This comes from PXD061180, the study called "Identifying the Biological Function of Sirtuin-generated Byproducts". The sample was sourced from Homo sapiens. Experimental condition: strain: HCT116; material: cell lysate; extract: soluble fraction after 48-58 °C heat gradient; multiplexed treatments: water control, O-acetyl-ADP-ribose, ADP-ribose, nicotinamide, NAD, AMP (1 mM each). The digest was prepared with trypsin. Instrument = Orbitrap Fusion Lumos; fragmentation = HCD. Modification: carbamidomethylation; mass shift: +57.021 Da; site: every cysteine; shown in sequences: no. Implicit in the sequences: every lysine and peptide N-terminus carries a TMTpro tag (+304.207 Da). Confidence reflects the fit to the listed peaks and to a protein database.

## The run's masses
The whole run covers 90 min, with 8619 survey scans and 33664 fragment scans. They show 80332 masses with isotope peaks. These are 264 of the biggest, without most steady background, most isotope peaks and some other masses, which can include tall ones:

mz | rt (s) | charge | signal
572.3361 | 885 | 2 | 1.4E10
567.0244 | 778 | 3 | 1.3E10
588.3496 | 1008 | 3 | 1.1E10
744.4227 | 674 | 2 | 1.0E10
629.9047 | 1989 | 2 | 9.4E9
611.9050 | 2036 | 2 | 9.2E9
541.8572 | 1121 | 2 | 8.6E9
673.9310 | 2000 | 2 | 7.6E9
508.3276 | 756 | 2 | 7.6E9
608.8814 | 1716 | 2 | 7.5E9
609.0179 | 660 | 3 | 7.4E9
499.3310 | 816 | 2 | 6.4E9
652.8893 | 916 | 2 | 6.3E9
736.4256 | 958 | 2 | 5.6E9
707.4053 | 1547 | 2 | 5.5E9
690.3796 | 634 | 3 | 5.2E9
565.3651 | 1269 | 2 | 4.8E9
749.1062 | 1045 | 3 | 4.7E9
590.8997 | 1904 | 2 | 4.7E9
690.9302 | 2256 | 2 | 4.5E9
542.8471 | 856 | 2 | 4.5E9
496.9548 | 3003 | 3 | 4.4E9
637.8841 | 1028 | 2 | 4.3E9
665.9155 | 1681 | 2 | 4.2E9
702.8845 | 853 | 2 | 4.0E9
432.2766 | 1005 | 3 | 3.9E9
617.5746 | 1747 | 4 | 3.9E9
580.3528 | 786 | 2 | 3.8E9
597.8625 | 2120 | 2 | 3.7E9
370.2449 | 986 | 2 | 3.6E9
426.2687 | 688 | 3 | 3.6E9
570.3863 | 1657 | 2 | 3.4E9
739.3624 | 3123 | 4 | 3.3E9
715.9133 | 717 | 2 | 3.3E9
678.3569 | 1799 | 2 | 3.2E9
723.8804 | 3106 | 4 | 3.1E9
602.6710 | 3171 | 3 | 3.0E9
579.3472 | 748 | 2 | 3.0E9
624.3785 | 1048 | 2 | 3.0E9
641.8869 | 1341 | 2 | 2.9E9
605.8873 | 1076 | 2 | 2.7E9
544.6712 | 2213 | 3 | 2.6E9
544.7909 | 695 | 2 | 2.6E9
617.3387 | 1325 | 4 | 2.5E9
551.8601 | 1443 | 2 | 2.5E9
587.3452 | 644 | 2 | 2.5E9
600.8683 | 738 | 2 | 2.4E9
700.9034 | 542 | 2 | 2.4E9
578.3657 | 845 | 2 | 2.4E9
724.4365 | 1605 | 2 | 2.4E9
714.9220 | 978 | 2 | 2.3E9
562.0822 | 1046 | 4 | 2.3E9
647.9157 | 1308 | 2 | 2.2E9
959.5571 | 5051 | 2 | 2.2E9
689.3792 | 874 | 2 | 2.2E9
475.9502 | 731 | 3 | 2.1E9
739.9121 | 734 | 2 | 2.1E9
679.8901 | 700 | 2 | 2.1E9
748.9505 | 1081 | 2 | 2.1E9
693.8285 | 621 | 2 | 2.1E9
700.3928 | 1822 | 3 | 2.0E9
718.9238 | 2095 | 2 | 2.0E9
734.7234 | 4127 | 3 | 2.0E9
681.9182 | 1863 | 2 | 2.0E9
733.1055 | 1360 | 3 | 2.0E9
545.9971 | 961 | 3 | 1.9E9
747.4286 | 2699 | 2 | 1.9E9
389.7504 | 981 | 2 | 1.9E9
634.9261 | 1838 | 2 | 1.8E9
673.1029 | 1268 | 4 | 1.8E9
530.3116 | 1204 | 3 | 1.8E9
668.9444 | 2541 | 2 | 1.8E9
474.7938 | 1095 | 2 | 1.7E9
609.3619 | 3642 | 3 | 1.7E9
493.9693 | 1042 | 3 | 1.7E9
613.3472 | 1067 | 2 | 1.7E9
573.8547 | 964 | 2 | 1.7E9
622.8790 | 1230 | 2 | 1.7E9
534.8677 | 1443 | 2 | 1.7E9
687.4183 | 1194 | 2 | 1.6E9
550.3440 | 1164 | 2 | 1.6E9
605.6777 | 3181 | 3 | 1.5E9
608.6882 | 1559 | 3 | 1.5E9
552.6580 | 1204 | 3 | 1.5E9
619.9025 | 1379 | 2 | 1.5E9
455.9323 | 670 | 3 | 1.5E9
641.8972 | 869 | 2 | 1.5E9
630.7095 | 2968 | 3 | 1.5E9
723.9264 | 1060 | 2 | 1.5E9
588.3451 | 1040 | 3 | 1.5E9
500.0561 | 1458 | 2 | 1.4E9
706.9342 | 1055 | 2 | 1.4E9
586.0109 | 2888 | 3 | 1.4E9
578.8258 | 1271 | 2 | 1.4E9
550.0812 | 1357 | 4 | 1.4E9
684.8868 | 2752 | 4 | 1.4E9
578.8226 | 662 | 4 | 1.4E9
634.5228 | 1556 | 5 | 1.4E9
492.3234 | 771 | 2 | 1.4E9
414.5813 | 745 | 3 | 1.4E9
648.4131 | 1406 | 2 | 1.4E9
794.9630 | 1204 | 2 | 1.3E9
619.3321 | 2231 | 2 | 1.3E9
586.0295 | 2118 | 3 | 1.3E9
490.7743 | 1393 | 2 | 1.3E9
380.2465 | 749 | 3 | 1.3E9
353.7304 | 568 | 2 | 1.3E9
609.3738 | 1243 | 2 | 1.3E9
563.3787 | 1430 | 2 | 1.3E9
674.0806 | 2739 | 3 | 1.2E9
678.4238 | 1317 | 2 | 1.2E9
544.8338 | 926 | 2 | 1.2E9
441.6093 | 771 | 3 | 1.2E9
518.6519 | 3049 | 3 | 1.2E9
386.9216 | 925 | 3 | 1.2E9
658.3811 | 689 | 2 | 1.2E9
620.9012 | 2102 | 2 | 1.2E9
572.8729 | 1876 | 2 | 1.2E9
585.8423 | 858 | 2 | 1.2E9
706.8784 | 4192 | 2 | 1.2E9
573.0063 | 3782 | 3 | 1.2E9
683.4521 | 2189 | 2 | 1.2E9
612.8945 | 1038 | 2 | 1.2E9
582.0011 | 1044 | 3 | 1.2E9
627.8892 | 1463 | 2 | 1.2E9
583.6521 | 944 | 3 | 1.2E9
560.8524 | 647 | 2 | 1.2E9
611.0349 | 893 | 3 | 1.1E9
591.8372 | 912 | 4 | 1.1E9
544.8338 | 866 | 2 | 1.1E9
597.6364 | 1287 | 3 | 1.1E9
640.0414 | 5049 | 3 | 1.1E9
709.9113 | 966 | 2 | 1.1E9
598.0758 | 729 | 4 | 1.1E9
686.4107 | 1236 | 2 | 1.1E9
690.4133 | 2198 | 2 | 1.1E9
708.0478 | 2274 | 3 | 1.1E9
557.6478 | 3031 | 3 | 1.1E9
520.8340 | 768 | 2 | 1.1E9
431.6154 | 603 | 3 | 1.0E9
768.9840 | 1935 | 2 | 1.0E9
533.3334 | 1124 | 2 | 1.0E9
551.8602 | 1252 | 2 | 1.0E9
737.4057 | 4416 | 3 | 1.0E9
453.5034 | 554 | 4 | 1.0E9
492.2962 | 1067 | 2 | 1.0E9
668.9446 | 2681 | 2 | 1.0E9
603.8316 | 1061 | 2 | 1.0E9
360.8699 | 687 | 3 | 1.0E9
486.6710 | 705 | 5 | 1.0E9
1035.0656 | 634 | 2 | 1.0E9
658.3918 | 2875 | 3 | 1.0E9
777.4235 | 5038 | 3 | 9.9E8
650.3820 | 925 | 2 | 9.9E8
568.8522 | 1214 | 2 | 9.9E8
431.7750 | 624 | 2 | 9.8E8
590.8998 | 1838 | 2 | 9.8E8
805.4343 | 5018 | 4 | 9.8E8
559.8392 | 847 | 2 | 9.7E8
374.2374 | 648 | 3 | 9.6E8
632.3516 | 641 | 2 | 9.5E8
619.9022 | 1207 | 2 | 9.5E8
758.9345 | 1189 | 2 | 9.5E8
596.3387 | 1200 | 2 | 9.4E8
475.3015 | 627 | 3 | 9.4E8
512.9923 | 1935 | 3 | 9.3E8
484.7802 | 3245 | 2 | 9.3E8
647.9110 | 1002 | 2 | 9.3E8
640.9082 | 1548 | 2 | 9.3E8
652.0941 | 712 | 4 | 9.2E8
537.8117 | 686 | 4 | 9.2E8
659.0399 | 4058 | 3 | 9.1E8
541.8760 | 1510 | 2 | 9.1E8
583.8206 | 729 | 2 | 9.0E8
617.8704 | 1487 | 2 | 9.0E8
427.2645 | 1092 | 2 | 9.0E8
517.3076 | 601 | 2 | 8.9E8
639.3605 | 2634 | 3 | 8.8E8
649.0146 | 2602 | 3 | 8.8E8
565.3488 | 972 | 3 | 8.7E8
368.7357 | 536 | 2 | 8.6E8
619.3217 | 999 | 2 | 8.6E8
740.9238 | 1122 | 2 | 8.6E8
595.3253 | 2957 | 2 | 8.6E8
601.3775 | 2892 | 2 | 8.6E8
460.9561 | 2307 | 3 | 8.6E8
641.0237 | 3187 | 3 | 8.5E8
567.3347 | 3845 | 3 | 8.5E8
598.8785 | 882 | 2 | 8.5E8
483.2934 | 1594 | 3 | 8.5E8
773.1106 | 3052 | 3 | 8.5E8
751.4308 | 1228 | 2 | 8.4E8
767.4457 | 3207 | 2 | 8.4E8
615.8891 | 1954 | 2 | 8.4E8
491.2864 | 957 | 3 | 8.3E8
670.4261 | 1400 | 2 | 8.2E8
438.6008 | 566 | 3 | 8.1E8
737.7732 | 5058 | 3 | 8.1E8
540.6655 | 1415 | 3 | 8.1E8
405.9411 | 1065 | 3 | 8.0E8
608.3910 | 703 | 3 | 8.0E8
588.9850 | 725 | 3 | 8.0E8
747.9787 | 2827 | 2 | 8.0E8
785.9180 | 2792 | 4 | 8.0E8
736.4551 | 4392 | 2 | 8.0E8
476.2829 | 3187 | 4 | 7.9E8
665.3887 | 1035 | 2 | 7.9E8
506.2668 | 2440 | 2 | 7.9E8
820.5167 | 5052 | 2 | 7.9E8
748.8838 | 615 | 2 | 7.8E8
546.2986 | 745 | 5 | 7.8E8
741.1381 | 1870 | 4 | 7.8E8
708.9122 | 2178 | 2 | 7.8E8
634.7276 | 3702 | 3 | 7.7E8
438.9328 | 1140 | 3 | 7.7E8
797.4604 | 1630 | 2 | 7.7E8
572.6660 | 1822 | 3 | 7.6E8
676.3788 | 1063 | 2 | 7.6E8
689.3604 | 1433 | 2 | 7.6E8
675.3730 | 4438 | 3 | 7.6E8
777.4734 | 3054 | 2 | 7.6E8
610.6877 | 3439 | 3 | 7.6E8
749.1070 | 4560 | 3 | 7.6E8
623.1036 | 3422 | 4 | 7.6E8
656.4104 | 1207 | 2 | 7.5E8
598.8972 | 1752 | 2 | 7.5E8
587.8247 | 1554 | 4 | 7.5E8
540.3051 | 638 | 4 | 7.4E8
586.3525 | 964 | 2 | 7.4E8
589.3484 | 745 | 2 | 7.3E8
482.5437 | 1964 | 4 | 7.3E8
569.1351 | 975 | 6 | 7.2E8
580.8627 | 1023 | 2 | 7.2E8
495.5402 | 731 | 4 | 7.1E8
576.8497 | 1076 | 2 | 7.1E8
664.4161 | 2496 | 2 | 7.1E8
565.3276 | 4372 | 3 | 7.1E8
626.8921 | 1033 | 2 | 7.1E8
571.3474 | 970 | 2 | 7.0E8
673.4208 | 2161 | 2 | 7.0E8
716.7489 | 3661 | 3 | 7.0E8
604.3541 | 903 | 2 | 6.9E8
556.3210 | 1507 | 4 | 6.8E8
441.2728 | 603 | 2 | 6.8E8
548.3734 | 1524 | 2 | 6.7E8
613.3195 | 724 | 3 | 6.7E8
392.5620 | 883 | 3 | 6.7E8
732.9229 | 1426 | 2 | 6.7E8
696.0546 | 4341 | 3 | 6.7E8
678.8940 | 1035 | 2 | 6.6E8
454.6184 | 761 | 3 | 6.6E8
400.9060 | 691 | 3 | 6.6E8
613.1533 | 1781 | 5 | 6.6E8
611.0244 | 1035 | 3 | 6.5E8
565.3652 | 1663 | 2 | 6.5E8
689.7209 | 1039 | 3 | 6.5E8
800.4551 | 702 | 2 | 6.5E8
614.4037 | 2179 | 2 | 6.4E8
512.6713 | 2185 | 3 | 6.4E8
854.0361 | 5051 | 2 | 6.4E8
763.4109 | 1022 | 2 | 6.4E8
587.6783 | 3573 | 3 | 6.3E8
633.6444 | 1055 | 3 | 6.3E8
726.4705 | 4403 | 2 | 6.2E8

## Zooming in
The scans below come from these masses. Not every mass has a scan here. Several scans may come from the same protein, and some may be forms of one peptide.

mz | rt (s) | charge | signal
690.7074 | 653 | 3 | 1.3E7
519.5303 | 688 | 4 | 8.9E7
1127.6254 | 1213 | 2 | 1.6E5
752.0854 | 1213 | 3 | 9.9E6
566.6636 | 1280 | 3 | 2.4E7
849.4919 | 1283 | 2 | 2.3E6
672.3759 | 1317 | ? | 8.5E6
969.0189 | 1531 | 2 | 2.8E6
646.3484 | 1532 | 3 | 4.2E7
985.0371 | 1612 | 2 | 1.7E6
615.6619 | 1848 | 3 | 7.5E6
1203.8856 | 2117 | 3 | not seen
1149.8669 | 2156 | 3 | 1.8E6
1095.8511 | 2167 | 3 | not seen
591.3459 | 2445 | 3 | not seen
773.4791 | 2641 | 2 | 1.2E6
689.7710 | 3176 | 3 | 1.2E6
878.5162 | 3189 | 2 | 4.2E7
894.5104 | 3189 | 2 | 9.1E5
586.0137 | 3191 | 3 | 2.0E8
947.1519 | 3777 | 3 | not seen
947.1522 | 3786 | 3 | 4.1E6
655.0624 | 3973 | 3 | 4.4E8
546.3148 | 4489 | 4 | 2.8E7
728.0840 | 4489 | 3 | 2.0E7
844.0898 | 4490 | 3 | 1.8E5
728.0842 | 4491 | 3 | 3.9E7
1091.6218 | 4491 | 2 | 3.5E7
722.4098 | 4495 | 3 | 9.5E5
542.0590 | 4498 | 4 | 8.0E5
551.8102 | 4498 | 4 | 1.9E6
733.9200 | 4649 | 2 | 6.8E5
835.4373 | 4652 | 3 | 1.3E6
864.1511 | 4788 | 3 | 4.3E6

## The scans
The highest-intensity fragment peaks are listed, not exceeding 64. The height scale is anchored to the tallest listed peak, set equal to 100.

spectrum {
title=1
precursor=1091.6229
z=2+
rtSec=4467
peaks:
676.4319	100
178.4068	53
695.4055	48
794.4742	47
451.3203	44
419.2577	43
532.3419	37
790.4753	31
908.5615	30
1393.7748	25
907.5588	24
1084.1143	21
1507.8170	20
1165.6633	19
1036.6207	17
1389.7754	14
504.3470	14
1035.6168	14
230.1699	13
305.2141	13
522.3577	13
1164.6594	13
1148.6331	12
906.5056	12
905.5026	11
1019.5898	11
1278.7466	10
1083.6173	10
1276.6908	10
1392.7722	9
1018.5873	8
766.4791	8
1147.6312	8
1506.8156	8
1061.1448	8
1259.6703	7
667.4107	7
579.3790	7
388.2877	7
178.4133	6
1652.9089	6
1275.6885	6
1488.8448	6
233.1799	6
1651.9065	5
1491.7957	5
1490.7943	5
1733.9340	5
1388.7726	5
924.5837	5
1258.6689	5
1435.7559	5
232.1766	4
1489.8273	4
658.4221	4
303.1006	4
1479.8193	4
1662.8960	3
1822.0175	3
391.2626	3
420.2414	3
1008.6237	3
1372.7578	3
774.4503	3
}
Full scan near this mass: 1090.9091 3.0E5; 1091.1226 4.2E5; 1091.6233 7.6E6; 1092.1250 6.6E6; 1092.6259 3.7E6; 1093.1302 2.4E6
First choice: NIYVLQELDNPGAK 99%
Source protein: X-ray repair cross-complementing protein 6 (XRCC6, P12956)
Peak labels: cleaved tag 305.2141; a1 391.2626; b1 419.2577; y1 451.3203; a2 504.3470; y2 522.3577; b2 532.3419; y3 579.3790; y4-18 658.4221; a3 667.4107; y4 676.4319; b3 695.4055; a4 766.4791; y5 790.4753; b4 794.4742; y6 905.5026; y6 13C 906.5056; b5 907.5588; y7 1018.5873; b6 1035.6168; b6 13C 1036.6207; y8 1147.6312; b7 1164.6594; y9-17 1258.6689; y9 1275.6885; y10 1388.7726; b9 1392.7722; b10 1506.8156

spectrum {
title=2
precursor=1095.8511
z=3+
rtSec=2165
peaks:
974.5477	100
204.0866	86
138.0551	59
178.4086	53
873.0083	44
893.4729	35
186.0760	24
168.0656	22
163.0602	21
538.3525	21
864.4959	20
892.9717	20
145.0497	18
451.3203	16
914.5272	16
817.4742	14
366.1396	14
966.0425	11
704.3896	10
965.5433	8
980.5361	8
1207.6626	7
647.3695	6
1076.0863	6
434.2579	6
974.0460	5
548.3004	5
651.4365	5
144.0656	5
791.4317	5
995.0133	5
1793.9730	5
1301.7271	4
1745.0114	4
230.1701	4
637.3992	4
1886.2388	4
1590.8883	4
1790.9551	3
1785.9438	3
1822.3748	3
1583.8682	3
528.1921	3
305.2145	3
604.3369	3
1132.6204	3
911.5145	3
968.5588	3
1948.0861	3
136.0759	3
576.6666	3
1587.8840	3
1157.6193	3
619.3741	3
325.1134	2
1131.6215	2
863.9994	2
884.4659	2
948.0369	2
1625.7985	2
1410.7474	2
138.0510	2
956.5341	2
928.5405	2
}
First choice: ENVGIYN(HexNAc2Hex7)LSK 90%
Source protein: BOS complex subunit NOMO1 (NOMO1, Q15155) (or a close relative)
Peak labels: Y immonium 136.0759; ox HexNAc fragment 138.0551; ox HexNAc fragment 144.0656; ox HexNAc-2H2O 168.0656; ox HexNAc-H2O 186.0760; ox HexNAc 204.0866; cleaved tag 305.2145; ox HexHexNAc 366.1396; b1 434.2579; y1 451.3203; ox Hex2HexNAc 528.1921; y2 538.3525; b2 548.3004; a3 619.3741; b3 647.3695; y3 651.4365; b4 704.3896; b5 817.4742; Y0^2+ 873.0083; y5-17 911.5145; y5 928.5405; Y1^2+ 974.5477; b6 980.5361; Y2^2+ 1076.0863; b8 1207.6626; Y0 1745.0114; Y1 1948.0861

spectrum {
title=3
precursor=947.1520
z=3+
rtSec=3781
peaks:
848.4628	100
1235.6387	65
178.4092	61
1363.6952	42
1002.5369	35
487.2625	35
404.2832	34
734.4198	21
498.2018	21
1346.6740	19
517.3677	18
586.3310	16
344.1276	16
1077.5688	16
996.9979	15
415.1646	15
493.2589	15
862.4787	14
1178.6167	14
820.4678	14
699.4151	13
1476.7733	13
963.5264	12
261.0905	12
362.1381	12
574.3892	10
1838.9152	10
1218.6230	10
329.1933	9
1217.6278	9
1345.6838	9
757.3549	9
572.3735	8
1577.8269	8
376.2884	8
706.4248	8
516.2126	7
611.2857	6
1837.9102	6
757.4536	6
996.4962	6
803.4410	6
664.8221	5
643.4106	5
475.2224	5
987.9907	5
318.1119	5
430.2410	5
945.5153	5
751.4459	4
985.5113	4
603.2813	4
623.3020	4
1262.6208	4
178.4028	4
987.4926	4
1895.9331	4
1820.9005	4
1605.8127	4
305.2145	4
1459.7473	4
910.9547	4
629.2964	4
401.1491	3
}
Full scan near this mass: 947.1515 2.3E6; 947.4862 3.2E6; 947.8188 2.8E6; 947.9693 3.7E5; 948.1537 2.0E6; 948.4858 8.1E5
First choice: VLGCNPGP(ox)M(ox)TLQGTNTYLVGTGPR 90%
Source protein: Endoribonuclease LACTB2 (LACTB2, Q53H82)
Peak labels: int. P(ox)M(ox) 261.0905; cleaved tag 305.2145; int. GP(ox)M(ox) 318.1119; y3 329.1933; int. P(ox)M(ox)T-18 344.1276; int. P(ox)M(ox)T 362.1381; a1 376.2884; b1 404.2832; int. PGP(ox)M(ox) 415.1646; y4 430.2410; int. P(ox)M(ox)TL 475.2224; y5 487.2625; int. PGP(ox)M(ox)T 516.2126; b2 517.3677; b3 574.3892; y6 586.3310; int. P(ox)M(ox)TLQ 603.2813; int. PGP(ox)M(ox)TL 629.2964; y7 699.4151; a4 706.4248; b4 734.4198; a5 820.4678; b5 848.4628; y8 862.4787; y17-17^2+ 910.9547; b6 945.5153; y9 963.5264; b7-17 985.5113; y19-18^2+ 987.4926; y19-17^2+ 987.9907; y19^2+ 996.4962; b7 1002.5369; y10 1077.5688; y11 1178.6167; y12-18 1217.6278; y12-17 1218.6230; y12 1235.6387; b9 1262.6208; y13-18 1345.6838; y13-17 1346.6740; y13 1363.6952; y15 1577.8269; y17-17 1820.9005; y17 1837.9102; y17 13C 1838.9152

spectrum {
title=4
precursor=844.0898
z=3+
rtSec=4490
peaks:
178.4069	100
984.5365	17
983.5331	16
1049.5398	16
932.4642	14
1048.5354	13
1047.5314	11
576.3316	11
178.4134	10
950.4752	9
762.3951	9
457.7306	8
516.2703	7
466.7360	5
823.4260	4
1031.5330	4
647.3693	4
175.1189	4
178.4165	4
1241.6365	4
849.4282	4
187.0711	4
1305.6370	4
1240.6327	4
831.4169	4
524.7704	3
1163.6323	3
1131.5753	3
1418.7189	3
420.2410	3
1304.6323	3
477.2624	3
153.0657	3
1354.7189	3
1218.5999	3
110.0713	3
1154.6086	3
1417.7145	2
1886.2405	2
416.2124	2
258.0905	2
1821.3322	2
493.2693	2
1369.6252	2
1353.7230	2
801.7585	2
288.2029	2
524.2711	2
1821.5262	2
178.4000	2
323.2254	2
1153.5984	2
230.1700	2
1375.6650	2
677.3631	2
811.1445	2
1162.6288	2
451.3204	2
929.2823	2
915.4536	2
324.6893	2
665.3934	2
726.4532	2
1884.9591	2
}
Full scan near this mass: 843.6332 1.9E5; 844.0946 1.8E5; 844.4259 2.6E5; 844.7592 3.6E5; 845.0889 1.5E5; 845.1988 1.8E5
First choice: DGVADSTVISSM(ox)PCLLM(ox)ELR 98%
Source protein: Isoform 2 of Protein ARK2N (ARK2N, Q96B23-2) (or a close relative)
Peak labels: y1 175.1189; y2 288.2029; b1 420.2410; y7-18^2+ 466.7360; b2 477.2624; y8^2+ 524.2711; b3 576.3316; b4 647.3693; y5 677.3631; y6-64 726.4532; b5 762.3951; b6-18 831.4169; b6 849.4282; b7-18 932.4642; b7 950.4752; y8-64 983.5331; y8-64 13C 984.5365; b8-18 1031.5330; y8 1047.5314; y8 13C 1048.5354; b8 1049.5398; b9 1162.6288; y11-64 1304.6323; y11-64 13C 1305.6370; y12-64 1417.7145; y12-64 13C 1418.7189

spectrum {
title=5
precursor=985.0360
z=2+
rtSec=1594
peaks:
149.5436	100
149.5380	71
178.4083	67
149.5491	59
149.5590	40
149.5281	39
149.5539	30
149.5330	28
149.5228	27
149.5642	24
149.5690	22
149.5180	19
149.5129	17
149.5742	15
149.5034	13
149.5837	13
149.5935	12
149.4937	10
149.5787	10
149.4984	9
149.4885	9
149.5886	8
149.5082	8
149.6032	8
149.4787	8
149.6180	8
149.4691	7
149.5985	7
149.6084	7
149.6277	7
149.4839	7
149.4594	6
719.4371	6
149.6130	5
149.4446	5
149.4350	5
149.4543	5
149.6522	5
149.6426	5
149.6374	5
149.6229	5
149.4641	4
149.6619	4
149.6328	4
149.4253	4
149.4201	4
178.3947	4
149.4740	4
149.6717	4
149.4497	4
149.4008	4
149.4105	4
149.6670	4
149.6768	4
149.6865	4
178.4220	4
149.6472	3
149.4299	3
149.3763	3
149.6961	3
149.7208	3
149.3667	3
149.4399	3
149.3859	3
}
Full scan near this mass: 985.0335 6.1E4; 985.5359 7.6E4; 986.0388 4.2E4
First choice: SGCALTDAVAPGNK 60%
Source protein: Ribosome quality control complex subunit TCF25 (TCF25, Q9BQ70), if the peptide is right
Peak labels: y4 719.4371

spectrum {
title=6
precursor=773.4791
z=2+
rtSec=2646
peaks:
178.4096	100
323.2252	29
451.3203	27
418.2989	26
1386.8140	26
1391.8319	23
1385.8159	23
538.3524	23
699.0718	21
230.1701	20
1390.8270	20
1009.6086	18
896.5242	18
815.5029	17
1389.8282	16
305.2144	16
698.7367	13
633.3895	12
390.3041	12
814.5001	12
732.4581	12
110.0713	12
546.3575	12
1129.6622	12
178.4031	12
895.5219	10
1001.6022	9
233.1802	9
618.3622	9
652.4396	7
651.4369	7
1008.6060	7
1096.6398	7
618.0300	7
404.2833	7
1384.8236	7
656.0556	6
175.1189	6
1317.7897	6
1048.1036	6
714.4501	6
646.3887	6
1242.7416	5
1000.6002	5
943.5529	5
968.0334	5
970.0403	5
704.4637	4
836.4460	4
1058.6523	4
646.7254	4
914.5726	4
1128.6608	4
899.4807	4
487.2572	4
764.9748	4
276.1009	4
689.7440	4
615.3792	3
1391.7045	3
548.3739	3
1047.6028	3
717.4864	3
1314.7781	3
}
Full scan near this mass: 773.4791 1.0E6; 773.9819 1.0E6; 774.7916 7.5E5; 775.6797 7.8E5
First choice: IQSVYISK 99%
Source protein: X-ray repair cross-complementing protein 6 (XRCC6, P12956)
Peak labels: cleaved tag 305.2144; a1 390.3041; b1 418.2989; y1 451.3203; y2 538.3524; b2 546.3575; b3-18 615.3792; b3 633.3895; y3 651.4369; a4 704.4637; b4-18 714.4501; b4 732.4581; y4 814.5001; b5 895.5219; y6 1000.6002; b6 1008.6060; y7 1128.6608

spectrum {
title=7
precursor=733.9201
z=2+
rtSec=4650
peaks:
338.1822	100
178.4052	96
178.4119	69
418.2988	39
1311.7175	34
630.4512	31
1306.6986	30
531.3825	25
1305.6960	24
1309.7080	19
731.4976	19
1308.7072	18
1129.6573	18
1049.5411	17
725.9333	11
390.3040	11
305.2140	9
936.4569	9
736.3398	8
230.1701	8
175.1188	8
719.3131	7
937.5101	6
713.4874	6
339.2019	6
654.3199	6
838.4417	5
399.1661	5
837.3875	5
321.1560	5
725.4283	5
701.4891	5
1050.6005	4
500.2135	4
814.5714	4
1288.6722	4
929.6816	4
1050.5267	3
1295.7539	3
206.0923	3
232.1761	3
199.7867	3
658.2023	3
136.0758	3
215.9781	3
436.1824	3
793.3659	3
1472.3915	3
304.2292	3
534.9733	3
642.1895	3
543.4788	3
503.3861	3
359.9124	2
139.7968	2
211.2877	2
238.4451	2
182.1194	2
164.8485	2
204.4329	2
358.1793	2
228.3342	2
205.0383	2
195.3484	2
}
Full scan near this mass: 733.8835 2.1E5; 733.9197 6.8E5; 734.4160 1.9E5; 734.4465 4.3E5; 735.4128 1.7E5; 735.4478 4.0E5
First choice: ILVTPWDYR 99%
Source protein: DIS3-like exonuclease 1 (DIS3L, Q8TF46)
Peak labels: Y immonium 136.0758; y1 175.1188; cleaved tag 305.2140; y2-17 321.1560; y2 338.1822; a1 390.3040; int. PWD 399.1661; b1 418.2988; y3-17 436.1824; int. TPWD 500.2135; a2 503.3861; b2 531.3825; b3 630.4512; b4-18 713.4874; y5-17 719.3131; b4 731.4976; y5 736.3398; y6 837.3875; y7 936.4569; y8 1049.5411; b7 1129.6573

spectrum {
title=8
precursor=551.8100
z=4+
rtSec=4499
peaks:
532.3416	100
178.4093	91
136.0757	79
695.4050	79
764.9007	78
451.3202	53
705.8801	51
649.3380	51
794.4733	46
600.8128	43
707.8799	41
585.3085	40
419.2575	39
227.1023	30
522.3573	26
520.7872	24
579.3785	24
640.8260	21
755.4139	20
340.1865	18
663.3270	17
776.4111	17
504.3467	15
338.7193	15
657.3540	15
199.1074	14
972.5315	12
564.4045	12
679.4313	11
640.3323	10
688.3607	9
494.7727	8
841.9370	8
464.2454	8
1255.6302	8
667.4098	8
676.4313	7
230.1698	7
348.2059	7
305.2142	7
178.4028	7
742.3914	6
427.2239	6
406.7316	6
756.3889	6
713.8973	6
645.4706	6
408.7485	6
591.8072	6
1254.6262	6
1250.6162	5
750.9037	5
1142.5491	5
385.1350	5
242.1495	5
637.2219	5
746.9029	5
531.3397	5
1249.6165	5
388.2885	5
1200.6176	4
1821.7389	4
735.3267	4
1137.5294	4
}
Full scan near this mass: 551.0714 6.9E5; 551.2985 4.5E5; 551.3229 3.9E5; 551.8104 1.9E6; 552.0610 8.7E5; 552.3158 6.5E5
Compared with scan 1, this peptide measures about 21.98 Da heavier. The peaks in common include that scan's b1, b2, b3, b4, y1, y2, y3 and y4.
First choice: NIYVLQELDNPGAK with a sodium ion in place of a proton (+21.982 Da) (unlocalised) 90%
Source protein: X-ray repair cross-complementing protein 6 (XRCC6, P12956)
Peak labels: Y immonium 136.0757; int. LQ 242.1495; cleaved tag 305.2142; y4^2+ 338.7193; b1 419.2575; y1 451.3202; y6^2+ 464.2454; a2 504.3467; y7^2+ 520.7872; y2 522.3573; b2 532.3416; y3 579.3785; y8^2+ 585.3085; y9-18^2+ 640.3323; y9-17^2+ 640.8260; y9^2+ 649.3380; a3 667.4098; y4 676.4313; b3 695.4050; y10^2+ 705.8801; y11-17^2+ 746.9029; y11^2+ 755.4139; b4 794.4733

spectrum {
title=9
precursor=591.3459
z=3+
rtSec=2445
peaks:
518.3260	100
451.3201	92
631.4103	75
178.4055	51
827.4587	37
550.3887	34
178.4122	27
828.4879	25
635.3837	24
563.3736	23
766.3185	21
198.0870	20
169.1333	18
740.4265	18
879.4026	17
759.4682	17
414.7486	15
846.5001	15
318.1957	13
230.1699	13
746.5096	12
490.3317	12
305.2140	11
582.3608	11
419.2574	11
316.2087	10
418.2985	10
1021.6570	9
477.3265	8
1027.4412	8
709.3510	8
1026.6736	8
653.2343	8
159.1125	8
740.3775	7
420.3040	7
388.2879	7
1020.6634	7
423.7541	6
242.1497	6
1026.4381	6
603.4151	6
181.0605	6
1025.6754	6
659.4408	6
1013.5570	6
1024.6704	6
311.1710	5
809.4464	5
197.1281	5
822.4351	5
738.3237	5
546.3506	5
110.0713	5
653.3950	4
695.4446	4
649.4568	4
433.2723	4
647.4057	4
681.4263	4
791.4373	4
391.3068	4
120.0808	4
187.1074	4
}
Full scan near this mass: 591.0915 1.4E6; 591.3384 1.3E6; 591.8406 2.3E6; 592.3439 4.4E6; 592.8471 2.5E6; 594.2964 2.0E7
First choice: GGVIQSVSSW(ox)K 90%
Source protein: Isoform 2 of Protein ARK2N (ARK2N, Q96B23-2) (or a close relative)
Peak labels: int. SV-28 159.1125; int. SV 187.1074; int. IQ 242.1497; cleaved tag 305.2140; b2 419.2574; y1 451.3201; a3 490.3317; b3 518.3260; a4 603.4151; b4 631.4103; y2-18 635.3837; y2 653.3950; y3 740.4265; b5 759.4682; y4-18 809.4464; y4 827.4587; b6-18 828.4879; b6 846.5001; y6 1013.5570

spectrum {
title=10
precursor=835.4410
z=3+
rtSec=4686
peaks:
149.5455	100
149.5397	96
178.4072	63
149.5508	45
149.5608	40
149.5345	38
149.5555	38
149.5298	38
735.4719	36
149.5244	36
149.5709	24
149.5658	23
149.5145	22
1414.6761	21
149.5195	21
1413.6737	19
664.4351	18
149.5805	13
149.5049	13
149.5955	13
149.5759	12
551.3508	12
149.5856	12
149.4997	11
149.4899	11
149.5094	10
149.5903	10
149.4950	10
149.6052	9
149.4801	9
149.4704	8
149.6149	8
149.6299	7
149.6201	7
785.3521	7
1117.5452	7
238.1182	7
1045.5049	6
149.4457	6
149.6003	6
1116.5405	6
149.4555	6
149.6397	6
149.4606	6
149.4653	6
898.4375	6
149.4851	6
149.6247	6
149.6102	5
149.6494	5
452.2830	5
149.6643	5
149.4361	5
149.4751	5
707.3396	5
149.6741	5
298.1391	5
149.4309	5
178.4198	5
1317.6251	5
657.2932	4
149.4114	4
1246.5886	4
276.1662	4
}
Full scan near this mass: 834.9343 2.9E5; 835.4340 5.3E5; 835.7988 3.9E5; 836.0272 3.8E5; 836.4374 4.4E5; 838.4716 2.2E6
First choice: FVLAPSATPAEAFIQHDETR 90%
Source protein: Protein arginine methyltransferase NDUFAF7, mitochondrial (NDUFAF7, Q7L592)
Peak labels: y2 276.1662; b1 452.2830; b2 551.3508; y5 657.2932; b3 664.4351; y12^2+ 707.3396; b4 735.4719; y6 785.3521; y7 898.4375; y8 1045.5049; y9 1116.5405; y9 13C 1117.5452; y12 1413.6737; y12 13C 1414.6761

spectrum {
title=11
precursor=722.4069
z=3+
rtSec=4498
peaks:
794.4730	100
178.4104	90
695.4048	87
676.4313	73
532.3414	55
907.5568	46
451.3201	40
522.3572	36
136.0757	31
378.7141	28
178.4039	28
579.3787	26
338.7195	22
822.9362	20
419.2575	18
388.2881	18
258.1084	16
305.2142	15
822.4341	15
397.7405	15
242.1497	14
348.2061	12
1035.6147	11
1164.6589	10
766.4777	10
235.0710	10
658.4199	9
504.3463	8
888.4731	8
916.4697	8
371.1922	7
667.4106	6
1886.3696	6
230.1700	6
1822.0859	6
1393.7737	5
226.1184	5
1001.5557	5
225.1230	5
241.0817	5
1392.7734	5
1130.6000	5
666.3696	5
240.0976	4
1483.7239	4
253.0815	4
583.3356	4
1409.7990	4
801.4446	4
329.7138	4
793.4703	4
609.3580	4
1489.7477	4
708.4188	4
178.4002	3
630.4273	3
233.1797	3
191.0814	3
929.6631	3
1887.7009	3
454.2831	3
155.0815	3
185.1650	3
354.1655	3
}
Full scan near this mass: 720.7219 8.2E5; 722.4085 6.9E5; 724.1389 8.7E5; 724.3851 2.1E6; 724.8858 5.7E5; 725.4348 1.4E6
Against scan 1, this peptide measures about 17.03 Da lighter. Recurring here: that scan's b5, b6, b7, b9, y1, y2, y3 and y4. Moved by the same mass: scan 1's y6 to 888.4731, y7 to 1001.5557, y8 to 1130.6000.
First choice: NIYVLQELDN(-nh3)PGAK 90%
Source protein: X-ray repair cross-complementing protein 6 (XRCC6, P12956)
Peak labels: Y immonium 136.0757; int. PG 155.0815; int. PGA 226.1184; int. QE-18 240.0976; int. LQ 242.1497; int. QE 258.1084; cleaved tag 305.2142; y4^2+ 338.7195; int. LQE 371.1922; y5-17^2+ 378.7141; b1 419.2575; y1 451.3201; a2 504.3463; y2 522.3572; b2 532.3414; y3 579.3787; y4-18 658.4199; a3 667.4106; y4 676.4313; b3 695.4048; a4 766.4777; b4 794.4730; y6 888.4731; b5 907.5568; y7 1001.5557; b6 1035.6147; y8 1130.6000; b7 1164.6589; b9 1392.7734; b9 13C 1393.7737

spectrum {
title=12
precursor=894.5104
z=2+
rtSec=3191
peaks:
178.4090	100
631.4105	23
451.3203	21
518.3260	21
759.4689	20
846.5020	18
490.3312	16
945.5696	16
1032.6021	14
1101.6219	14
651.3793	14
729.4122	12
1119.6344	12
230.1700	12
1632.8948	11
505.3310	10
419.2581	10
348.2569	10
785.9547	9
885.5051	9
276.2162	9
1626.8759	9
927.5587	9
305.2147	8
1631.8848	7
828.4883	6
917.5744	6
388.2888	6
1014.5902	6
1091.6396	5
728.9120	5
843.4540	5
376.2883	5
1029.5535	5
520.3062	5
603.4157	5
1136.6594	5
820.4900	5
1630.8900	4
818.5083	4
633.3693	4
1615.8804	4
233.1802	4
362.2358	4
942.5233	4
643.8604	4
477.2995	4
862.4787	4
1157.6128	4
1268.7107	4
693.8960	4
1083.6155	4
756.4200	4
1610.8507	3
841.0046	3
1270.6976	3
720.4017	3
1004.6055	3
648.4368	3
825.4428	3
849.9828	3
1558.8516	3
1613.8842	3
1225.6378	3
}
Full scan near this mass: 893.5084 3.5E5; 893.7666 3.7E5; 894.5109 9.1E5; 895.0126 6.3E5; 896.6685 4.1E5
Compared with scan 9, this peptide measures about 15.99 Da heavier. Recurring here: scan 9's b2, b3, b4, b5, b6 and y1. Moved by the same mass: scan 9's y3 to 756.4200, y4 to 843.4540, y6 to 1029.5535.
First choice: GGVIQSVSSW(diox)K 90%
Source protein: Isoform 2 of Protein ARK2N (ARK2N, Q96B23-2) (or a close relative)
Peak labels: cleaved tag 305.2147; b1 362.2358; b2 419.2581; y1 451.3203; a3 490.3312; b3 518.3260; a4 603.4157; b4 631.4105; y2-18 651.3793; y3 756.4200; b5 759.4689; a6 818.5083; y4-18 825.4428; b6-18 828.4883; y4 843.4540; b6 846.5020; precursor-18^2+ 885.5051; a7 917.5744; b7-18 927.5587; y5 942.5233; b7 945.5696; a8 1004.6055; b8-18 1014.5902; y6 1029.5535; b8 1032.6021; a9 1091.6396; b9-18 1101.6219; b9 1119.6344; y7 1157.6128; y8 1270.6976

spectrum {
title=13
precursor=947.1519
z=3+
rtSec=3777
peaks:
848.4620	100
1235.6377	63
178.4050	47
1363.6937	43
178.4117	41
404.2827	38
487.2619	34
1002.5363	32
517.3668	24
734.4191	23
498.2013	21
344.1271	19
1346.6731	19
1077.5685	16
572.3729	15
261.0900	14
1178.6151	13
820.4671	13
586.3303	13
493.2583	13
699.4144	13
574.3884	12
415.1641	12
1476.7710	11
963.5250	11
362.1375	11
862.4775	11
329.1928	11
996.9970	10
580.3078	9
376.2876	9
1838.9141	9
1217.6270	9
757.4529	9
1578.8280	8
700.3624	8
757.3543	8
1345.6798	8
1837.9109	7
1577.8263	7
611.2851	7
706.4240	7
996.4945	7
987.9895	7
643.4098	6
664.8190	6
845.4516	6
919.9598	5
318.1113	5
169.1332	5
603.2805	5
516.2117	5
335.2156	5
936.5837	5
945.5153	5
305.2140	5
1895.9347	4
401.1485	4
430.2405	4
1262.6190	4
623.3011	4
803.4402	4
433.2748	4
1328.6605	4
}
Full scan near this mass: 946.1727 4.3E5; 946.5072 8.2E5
Same precursor as scan 3 and at about the same time. A modification may sit on another residue here, which would move the fragments between the two sites. The peaks in common include that scan's y8, y9, y10, y11, y12, y15, y17 and y19^2+.
First choice: VLGCNPGPM(diox)TLQGTNTYLVGTGPR 90%
Source protein: Endoribonuclease LACTB2 (LACTB2, Q53H82)
Peak labels: int. PM(diox) 261.0900; cleaved tag 305.2140; int. GPM(diox) 318.1113; y3 329.1928; int. PM(diox)T-18 344.1271; int. PM(diox)T 362.1375; a1 376.2876; b1 404.2827; int. PGPM(diox) 415.1641; y4 430.2405; y5 487.2619; int. PGPM(diox)T 516.2117; b2 517.3668; b3 574.3884; y6 586.3303; int. PM(diox)TLQ 603.2805; y7 699.4144; a4 706.4240; b4 734.4191; a5 820.4671; y8-17 845.4516; b5 848.4620; y8 862.4775; b6 945.5153; y9 963.5250; y19-17^2+ 987.9895; y19^2+ 996.4945; y19^2+ 13C 996.9970; b7 1002.5363; y10 1077.5685; y11 1178.6151; y12-18 1217.6270; y12 1235.6377; b9 1262.6190; y13-17 1346.6731; y15 1577.8263; y15 13C 1578.8280; y17 1837.9109; y17 13C 1838.9141

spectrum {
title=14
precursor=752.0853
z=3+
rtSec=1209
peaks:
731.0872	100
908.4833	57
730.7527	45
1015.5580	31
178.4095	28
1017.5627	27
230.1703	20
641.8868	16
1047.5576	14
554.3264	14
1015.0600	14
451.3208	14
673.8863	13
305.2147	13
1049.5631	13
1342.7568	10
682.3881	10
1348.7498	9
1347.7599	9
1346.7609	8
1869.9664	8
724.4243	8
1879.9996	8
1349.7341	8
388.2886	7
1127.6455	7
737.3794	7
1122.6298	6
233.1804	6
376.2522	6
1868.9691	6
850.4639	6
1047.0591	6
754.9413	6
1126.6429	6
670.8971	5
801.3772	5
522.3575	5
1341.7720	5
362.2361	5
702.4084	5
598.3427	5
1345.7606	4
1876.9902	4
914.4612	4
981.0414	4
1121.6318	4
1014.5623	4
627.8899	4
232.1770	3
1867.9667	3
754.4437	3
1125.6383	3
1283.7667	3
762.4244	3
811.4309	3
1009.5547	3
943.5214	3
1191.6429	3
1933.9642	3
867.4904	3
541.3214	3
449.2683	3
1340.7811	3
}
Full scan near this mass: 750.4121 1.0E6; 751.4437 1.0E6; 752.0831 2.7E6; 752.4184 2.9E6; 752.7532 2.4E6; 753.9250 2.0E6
First choice: GM(ox)YELKPECAK 99%
Source protein: E3 ubiquitin-protein ligase UBR2 (UBR2, Q8IWV8)
Peak labels: cleaved tag 305.2147; b1 362.2361; y1 451.3208; y2 522.3575; y6^2+ 670.8971; b6^2+ 673.8863; y3 682.3881; precursor-64^3+ 730.7527; precursor-64^3+ 13C 731.0872; b4-64 737.3794; b4 801.3772; y4 811.4309; b5-64 850.4639; y5 908.4833; b5 914.4612; y6 1340.7811; b6 1346.7609; b6 13C 1347.7599

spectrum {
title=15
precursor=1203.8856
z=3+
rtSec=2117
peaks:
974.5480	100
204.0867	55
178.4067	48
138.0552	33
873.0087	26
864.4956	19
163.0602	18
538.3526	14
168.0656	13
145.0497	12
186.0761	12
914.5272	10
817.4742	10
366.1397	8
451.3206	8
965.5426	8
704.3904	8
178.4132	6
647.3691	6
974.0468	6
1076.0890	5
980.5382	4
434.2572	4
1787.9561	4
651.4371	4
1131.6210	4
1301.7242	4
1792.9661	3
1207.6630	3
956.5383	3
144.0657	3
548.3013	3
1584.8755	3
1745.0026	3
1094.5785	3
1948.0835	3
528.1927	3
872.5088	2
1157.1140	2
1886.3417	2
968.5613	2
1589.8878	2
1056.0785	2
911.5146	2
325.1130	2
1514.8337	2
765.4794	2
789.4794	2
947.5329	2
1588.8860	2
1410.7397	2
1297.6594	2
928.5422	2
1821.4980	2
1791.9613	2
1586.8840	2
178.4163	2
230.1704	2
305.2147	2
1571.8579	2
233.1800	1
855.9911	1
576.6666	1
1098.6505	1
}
First choice: ENVGIYN(HexNAc2Hex9)LSK 90%
Source protein: BOS complex subunit NOMO1 (NOMO1, Q15155) (or a close relative)
Peak labels: ox HexNAc fragment 138.0552; ox HexNAc fragment 144.0657; ox HexNAc-2H2O 168.0656; ox HexNAc-H2O 186.0761; ox HexNAc 204.0867; cleaved tag 305.2147; ox HexHexNAc 366.1397; b1 434.2572; y1 451.3206; ox Hex2HexNAc 528.1927; y2 538.3526; b2 548.3013; b3 647.3691; y3 651.4371; b4 704.3904; y4 765.4794; a5 789.4794; b5 817.4742; Y0^2+ 873.0087; y5-17 911.5146; y5 928.5422; Y1^2+ 974.5480; b6 980.5382; Y2^2+ 1076.0890; b7 1094.5785; y7 1098.6505; Y3^2+ 1157.1140; b8 1207.6630; Y0 1745.0026; Y1 1948.0835

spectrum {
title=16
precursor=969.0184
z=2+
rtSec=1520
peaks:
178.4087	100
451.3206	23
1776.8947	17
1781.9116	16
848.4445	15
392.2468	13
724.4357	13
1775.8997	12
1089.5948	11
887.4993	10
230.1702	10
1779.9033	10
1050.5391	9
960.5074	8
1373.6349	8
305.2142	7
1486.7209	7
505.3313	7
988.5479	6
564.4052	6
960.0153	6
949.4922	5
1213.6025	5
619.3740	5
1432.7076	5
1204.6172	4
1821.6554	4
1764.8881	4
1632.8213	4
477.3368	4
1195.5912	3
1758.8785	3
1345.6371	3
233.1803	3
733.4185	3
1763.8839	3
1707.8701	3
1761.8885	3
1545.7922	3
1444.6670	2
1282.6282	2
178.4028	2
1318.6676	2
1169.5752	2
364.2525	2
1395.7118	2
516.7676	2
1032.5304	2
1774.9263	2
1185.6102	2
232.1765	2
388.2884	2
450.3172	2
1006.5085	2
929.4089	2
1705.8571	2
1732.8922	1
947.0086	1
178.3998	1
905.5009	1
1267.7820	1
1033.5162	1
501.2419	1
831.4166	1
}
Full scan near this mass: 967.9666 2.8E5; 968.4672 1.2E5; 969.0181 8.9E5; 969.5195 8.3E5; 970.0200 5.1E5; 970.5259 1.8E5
First choice: SINNDTTYCIK 99%
Source protein: Endoribonuclease LACTB2 (LACTB2, Q53H82)
Peak labels: cleaved tag 305.2142; a1 364.2525; b1 392.2468; y1 451.3206; a2 477.3368; b2 505.3313; y2 564.4052; b3 619.3740; y3 724.4357; b4 733.4185; b5-17 831.4166; b5 848.4445; y4 887.4993; b6 949.4922; precursor-18^2+ 960.0153; precursor-17^2+ 960.5074; y5 988.5479; b7-18 1032.5304; b7-17 1033.5162; b7 1050.5391; y6 1089.5948; a8 1185.6102; b8-18 1195.5912; y7 1204.6172; b8 1213.6025; y8 1318.6676; a9 1345.6371; b9 1373.6349; y9 1432.7076; b10 1486.7209; y10 1545.7922

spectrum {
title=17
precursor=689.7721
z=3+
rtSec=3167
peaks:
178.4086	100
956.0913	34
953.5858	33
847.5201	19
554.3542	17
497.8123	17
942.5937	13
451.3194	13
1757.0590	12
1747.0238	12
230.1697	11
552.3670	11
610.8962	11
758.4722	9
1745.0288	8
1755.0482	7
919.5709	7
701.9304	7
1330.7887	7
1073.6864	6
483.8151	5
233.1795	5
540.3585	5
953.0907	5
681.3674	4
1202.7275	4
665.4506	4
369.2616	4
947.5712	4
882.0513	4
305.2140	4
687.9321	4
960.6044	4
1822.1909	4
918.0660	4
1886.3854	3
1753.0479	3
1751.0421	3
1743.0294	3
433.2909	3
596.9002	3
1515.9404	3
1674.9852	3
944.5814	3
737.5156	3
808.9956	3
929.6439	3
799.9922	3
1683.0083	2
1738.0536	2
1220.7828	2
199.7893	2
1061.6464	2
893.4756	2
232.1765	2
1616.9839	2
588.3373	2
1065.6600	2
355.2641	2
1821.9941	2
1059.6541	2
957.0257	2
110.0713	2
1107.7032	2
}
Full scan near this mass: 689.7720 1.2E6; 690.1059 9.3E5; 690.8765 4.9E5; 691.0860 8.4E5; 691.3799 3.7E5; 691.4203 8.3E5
First choice: KQELLE(-h2o)ALTK 90%
Source protein: X-ray repair cross-complementing protein 6 (XRCC6, P12956)
Peak labels: cleaved tag 305.2140; b1^2+ 369.2616; b2^2+ 433.2909; y1 451.3194; b3^2+ 497.8123; y2 552.3670; b4^2+ 554.3542; b5^2+ 610.8962; y3 665.4506; b7^2+ 701.9304; b1 737.5156; b8^2+ 758.4722; b9-18^2+ 799.9922; b9^2+ 808.9956; y5 847.5201; y6-18 942.5937; y6 960.6044; y7 1073.6864; b4 1107.7032; y8 1202.7275; b5 1220.7828; y9 1330.7887; b8 1515.9404; b9 1616.9839

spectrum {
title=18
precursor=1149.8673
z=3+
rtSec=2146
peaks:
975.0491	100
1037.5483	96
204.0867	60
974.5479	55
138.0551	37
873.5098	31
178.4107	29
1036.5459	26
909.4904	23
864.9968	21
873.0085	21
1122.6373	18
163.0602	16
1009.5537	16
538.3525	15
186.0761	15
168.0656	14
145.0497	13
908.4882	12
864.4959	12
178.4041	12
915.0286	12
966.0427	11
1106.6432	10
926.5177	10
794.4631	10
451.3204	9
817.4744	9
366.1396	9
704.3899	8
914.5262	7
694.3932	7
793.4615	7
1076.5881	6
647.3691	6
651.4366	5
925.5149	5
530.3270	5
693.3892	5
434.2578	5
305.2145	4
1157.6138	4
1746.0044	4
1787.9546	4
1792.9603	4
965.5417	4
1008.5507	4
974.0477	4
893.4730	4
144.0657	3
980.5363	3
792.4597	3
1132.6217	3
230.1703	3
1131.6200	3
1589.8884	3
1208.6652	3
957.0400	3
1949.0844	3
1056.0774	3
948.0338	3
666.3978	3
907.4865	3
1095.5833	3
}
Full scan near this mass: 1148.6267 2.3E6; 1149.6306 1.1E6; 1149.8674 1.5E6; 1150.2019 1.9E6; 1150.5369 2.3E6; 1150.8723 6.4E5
First choice: ENVGIYN(HexNAc2Hex8)LSK 90%
Source protein: BOS complex subunit NOMO1 (NOMO1, Q15155) (or a close relative)
Peak labels: ox HexNAc fragment 138.0551; ox HexNAc fragment 144.0657; ox HexNAc-2H2O 168.0656; ox HexNAc-H2O 186.0761; ox HexNAc 204.0867; cleaved tag 305.2145; ox HexHexNAc 366.1396; b1 434.2578; y1 451.3204; y2 538.3525; b3 647.3691; y3 651.4366; b4 704.3899; b5 817.4744; Y0^2+ 873.0085; Y0^2+ 13C 873.5098; Y1^2+ 974.5479; Y1^2+ 13C 975.0491; b6 980.5363

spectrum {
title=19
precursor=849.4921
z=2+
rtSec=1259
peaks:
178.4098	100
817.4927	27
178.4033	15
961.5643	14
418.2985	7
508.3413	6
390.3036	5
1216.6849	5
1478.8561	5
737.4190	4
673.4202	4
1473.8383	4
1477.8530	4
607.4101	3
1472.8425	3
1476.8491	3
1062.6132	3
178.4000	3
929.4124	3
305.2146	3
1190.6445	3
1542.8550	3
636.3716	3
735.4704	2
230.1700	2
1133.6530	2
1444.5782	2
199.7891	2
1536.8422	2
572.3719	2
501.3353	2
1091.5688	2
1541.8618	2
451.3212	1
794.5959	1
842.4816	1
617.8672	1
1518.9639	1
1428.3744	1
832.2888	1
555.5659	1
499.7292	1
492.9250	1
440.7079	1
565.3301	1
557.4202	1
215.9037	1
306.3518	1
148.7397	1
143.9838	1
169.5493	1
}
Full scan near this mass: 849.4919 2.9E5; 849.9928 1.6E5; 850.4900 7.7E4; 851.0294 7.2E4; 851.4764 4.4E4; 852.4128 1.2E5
First choice: IM(ox)ATPEQVGK 99%
Source protein: X-ray repair cross-complementing protein 6 (XRCC6, P12956)
Peak labels: cleaved tag 305.2146; a1 390.3036; b1 418.2985; y1 451.3212; b2-64 501.3353; y2 508.3413; b2 565.3301; b3-64 572.3719; y3 607.4101; b3 636.3716; b4-64 673.4202; y4 735.4704; b4 737.4190; precursor-64^2+ 817.4927; y6 961.5643; y7 1062.6132; b7 1091.5688; y8 1133.6530; b8 1190.6445; y9-64 1216.6849

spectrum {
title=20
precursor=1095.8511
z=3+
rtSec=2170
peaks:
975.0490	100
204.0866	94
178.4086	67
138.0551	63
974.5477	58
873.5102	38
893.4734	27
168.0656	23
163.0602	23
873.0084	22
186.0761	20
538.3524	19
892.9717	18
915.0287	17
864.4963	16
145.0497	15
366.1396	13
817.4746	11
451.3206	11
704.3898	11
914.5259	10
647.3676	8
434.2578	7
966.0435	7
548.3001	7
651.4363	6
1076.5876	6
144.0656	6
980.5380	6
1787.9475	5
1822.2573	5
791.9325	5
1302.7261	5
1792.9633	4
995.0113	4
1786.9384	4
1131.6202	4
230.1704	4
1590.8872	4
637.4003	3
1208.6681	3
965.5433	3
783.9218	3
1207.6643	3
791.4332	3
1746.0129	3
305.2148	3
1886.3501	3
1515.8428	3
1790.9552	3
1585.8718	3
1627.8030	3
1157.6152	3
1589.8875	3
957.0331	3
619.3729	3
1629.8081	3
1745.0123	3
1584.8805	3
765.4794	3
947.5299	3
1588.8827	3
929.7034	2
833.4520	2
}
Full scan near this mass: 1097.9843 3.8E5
First choice: ENVGIYN(HexNAc2Hex7)LSK 90%
Source protein: BOS complex subunit NOMO1 (NOMO1, Q15155) (or a close relative)
Peak labels: ox HexNAc fragment 138.0551; ox HexNAc fragment 144.0656; ox HexNAc-2H2O 168.0656; ox HexNAc-H2O 186.0761; ox HexNAc 204.0866; cleaved tag 305.2148; ox HexHexNAc 366.1396; b1 434.2578; y1 451.3206; y2 538.3524; b2 548.3001; a3 619.3729; b3 647.3676; y3 651.4363; b4 704.3898; y4 765.4794; b5 817.4746; Y0^2+ 873.0084; Y0^2+ 13C 873.5102; Y1^2+ 974.5477; Y1^2+ 13C 975.0490; b6 980.5380; b8 1207.6643; b8 13C 1208.6681; Y0 1745.0123; Y0 13C 1746.0129

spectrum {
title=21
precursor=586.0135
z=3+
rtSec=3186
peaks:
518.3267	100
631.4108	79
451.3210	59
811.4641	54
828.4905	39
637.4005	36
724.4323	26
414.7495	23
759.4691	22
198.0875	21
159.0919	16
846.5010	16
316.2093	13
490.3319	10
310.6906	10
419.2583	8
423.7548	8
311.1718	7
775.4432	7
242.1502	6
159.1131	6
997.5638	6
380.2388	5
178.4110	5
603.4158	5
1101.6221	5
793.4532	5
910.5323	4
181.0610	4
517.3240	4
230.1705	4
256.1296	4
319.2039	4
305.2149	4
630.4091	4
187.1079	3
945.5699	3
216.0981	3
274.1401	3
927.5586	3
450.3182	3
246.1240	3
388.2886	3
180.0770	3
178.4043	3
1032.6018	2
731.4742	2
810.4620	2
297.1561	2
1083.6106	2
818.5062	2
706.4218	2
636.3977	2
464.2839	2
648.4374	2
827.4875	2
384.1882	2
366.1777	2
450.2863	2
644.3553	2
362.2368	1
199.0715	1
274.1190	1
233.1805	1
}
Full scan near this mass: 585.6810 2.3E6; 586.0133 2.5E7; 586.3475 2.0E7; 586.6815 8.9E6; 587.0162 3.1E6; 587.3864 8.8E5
Compared with scan 9, the neutral mass is about 16.00 Da lighter. The peaks in common include scan 9's b2, b3, b4, b5, b6 and y1. Shifted by that mass: that scan's y2 to 637.4005, y3 to 724.4323, y4 to 811.4641, y6 to 997.5638.
First choice: GGVIQSVSSWK 99%
Source protein: Isoform 2 of Protein ARK2N (ARK2N, Q96B23-2) (or a close relative)
Peak labels: W immonium 159.0919; int. SV-28 159.1131; int. SV 187.1079; int. QS-18 198.0875; int. QS 216.0981; int. IQ 242.1502; int. SW-28 246.1240; int. SVS-18 256.1296; int. SW 274.1190; int. SVS 274.1401; cleaved tag 305.2149; y2-17^2+ 310.6906; y2^2+ 319.2039; b1 362.2368; b2 419.2583; y1 451.3210; a3 490.3319; b3 518.3267; a4 603.4158; b4 631.4108; y2 637.4005; y3-18 706.4218; y3 724.4323; a5 731.4742; b5 759.4691; y4-18 793.4532; y4 811.4641; a6 818.5062; b6-18 828.4905; b6 846.5010; y5 910.5323; b7-18 927.5586; b7 945.5699; y6 997.5638; b8 1032.6018; b9-18 1101.6221

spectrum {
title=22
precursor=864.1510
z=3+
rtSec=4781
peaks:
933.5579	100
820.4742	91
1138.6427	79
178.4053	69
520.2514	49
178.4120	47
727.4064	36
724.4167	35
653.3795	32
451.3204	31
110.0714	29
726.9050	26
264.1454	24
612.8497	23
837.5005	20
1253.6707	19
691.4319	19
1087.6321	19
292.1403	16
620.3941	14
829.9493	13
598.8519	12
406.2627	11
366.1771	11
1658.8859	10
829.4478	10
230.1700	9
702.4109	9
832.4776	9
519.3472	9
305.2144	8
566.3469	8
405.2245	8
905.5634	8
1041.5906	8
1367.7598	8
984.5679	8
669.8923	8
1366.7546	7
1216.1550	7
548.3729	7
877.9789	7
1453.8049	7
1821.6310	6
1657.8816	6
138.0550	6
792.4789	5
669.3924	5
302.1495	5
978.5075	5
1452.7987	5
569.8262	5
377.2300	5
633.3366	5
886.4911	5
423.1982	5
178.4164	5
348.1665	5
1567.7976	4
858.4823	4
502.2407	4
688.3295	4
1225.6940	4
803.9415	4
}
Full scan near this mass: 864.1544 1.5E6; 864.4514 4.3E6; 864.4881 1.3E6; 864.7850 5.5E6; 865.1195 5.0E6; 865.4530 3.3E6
First choice: TITAEIPGHLDPGFLASDK 99%
Source protein: Isoform 2 of Protein ARK2N (ARK2N, Q96B23-2)
Peak labels: H immonium 110.0714; int. PGH 292.1403; int. PGF 302.1495; cleaved tag 305.2144; int. HLD 366.1771; int. IPGH 405.2245; b1 406.2627; int. GHLD 423.1982; y1 451.3204; b2 519.3472; int. PGHLD 520.2514; y2 566.3469; y8^2+ 569.8262; b9^2+ 612.8497; b3 620.3941; y3 653.3795; b10^2+ 669.3924; b10^2+ 13C 669.8923; b4 691.4319; y4 724.4167; b11^2+ 726.9050; b11^2+ 13C 727.4064; a5 792.4789; b13^2+ 803.9415; b5 820.4742; y13^2+ 829.4478; y13^2+ 13C 829.9493; y5 837.5005; precursor-17^3+ 858.4823; a6 905.5634; b6 933.5579; y6 984.5679; y7 1041.5906; b8 1087.6321; y8 1138.6427; y9 1253.6707; y10 1366.7546; y10 13C 1367.7598; b11 1452.7987; b11 13C 1453.8049; y13 1657.8816; y13 13C 1658.8859

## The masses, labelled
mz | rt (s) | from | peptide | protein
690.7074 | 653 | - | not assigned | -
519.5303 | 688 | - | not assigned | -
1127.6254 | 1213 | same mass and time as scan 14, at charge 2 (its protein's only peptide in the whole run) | GM(ox)YELKPECAK | UBR2 (rests on one peptide)
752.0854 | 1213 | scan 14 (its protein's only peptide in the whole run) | GM(ox)YELKPECAK | UBR2 (rests on one peptide)
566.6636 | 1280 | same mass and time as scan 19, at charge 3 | IM(ox)ATPEQVGK | XRCC6
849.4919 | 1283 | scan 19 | IM(ox)ATPEQVGK | XRCC6
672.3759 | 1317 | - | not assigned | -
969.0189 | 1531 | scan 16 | SINNDTTYCIK | LACTB2
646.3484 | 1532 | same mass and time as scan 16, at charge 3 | SINNDTTYCIK | LACTB2
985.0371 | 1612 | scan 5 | SGCALTDAVAPGNK (uncertain) | TCF25, if the peptide is right
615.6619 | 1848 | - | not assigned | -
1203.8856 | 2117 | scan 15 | ENVGIYN(HexNAc2Hex9)LSK | NOMO1 (or a close relative)
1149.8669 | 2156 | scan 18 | ENVGIYN(HexNAc2Hex8)LSK | NOMO1 (or a close relative)
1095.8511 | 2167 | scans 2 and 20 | ENVGIYN(HexNAc2Hex7)LSK | NOMO1 (or a close relative)
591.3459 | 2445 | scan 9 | GGVIQSVSSW(ox)K | ARK2N (or a close relative)
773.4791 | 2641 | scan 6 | IQSVYISK | XRCC6
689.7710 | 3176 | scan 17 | KQELLE(-h2o)ALTK | XRCC6
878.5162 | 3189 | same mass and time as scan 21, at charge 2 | GGVIQSVSSWK | ARK2N (or a close relative)
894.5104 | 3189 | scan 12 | GGVIQSVSSW(diox)K | ARK2N (or a close relative)
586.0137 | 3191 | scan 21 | GGVIQSVSSWK | ARK2N (or a close relative)
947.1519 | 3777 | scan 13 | VLGCNPGPM(diox)TLQGTNTYLVGTGPR | LACTB2
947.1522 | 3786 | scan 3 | VLGCNPGP(ox)M(ox)TLQGTNTYLVGTGPR | LACTB2
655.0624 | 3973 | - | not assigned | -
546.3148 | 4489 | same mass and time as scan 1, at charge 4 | NIYVLQELDNPGAK | XRCC6
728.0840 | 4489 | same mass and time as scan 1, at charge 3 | NIYVLQELDNPGAK | XRCC6
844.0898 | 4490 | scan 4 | DGVADSTVISSM(ox)PCLLM(ox)ELR | ARK2N (or a close relative)
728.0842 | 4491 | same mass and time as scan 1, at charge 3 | NIYVLQELDNPGAK | XRCC6
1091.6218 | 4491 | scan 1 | NIYVLQELDNPGAK | XRCC6
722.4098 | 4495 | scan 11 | NIYVLQELDN(-nh3)PGAK | XRCC6
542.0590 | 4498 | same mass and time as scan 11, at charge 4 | NIYVLQELDN(-nh3)PGAK | XRCC6
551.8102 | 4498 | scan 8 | NIYVLQELDNPGAK and a sodium ion in place of a proton (+21.982 Da), position not fixed by the fragments | XRCC6
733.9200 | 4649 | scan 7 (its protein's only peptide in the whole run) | ILVTPWDYR | DIS3L (rests on one peptide)
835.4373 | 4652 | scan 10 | FVLAPSATPAEAFIQHDETR | NDUFAF7
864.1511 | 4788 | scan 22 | TITAEIPGHLDPGFLASDK | ARK2N

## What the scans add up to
- Scans 1, 6, 8, 11, 17 and 19: 4 peptides of X-ray repair cross-complementing protein 6 (XRCC6, P12956). These scans cover residues 67-74, 101-114, 452-461 and 596-605 of its 609 residues.
- Scans 3, 13 and 16: 2 peptides of Endoribonuclease LACTB2 (LACTB2, Q53H82). These scans cover residues 18-41 and 92-102 of its 288 residues.
- Scans 4, 9, 12, 21 and 22: 3 peptides of Isoform 2 of Protein ARK2N (ARK2N, Q96B23-2). These scans cover residues 44-63, 232-250 and 287-297 of its 343 residues. 2 of the peptides could also come from a close relative.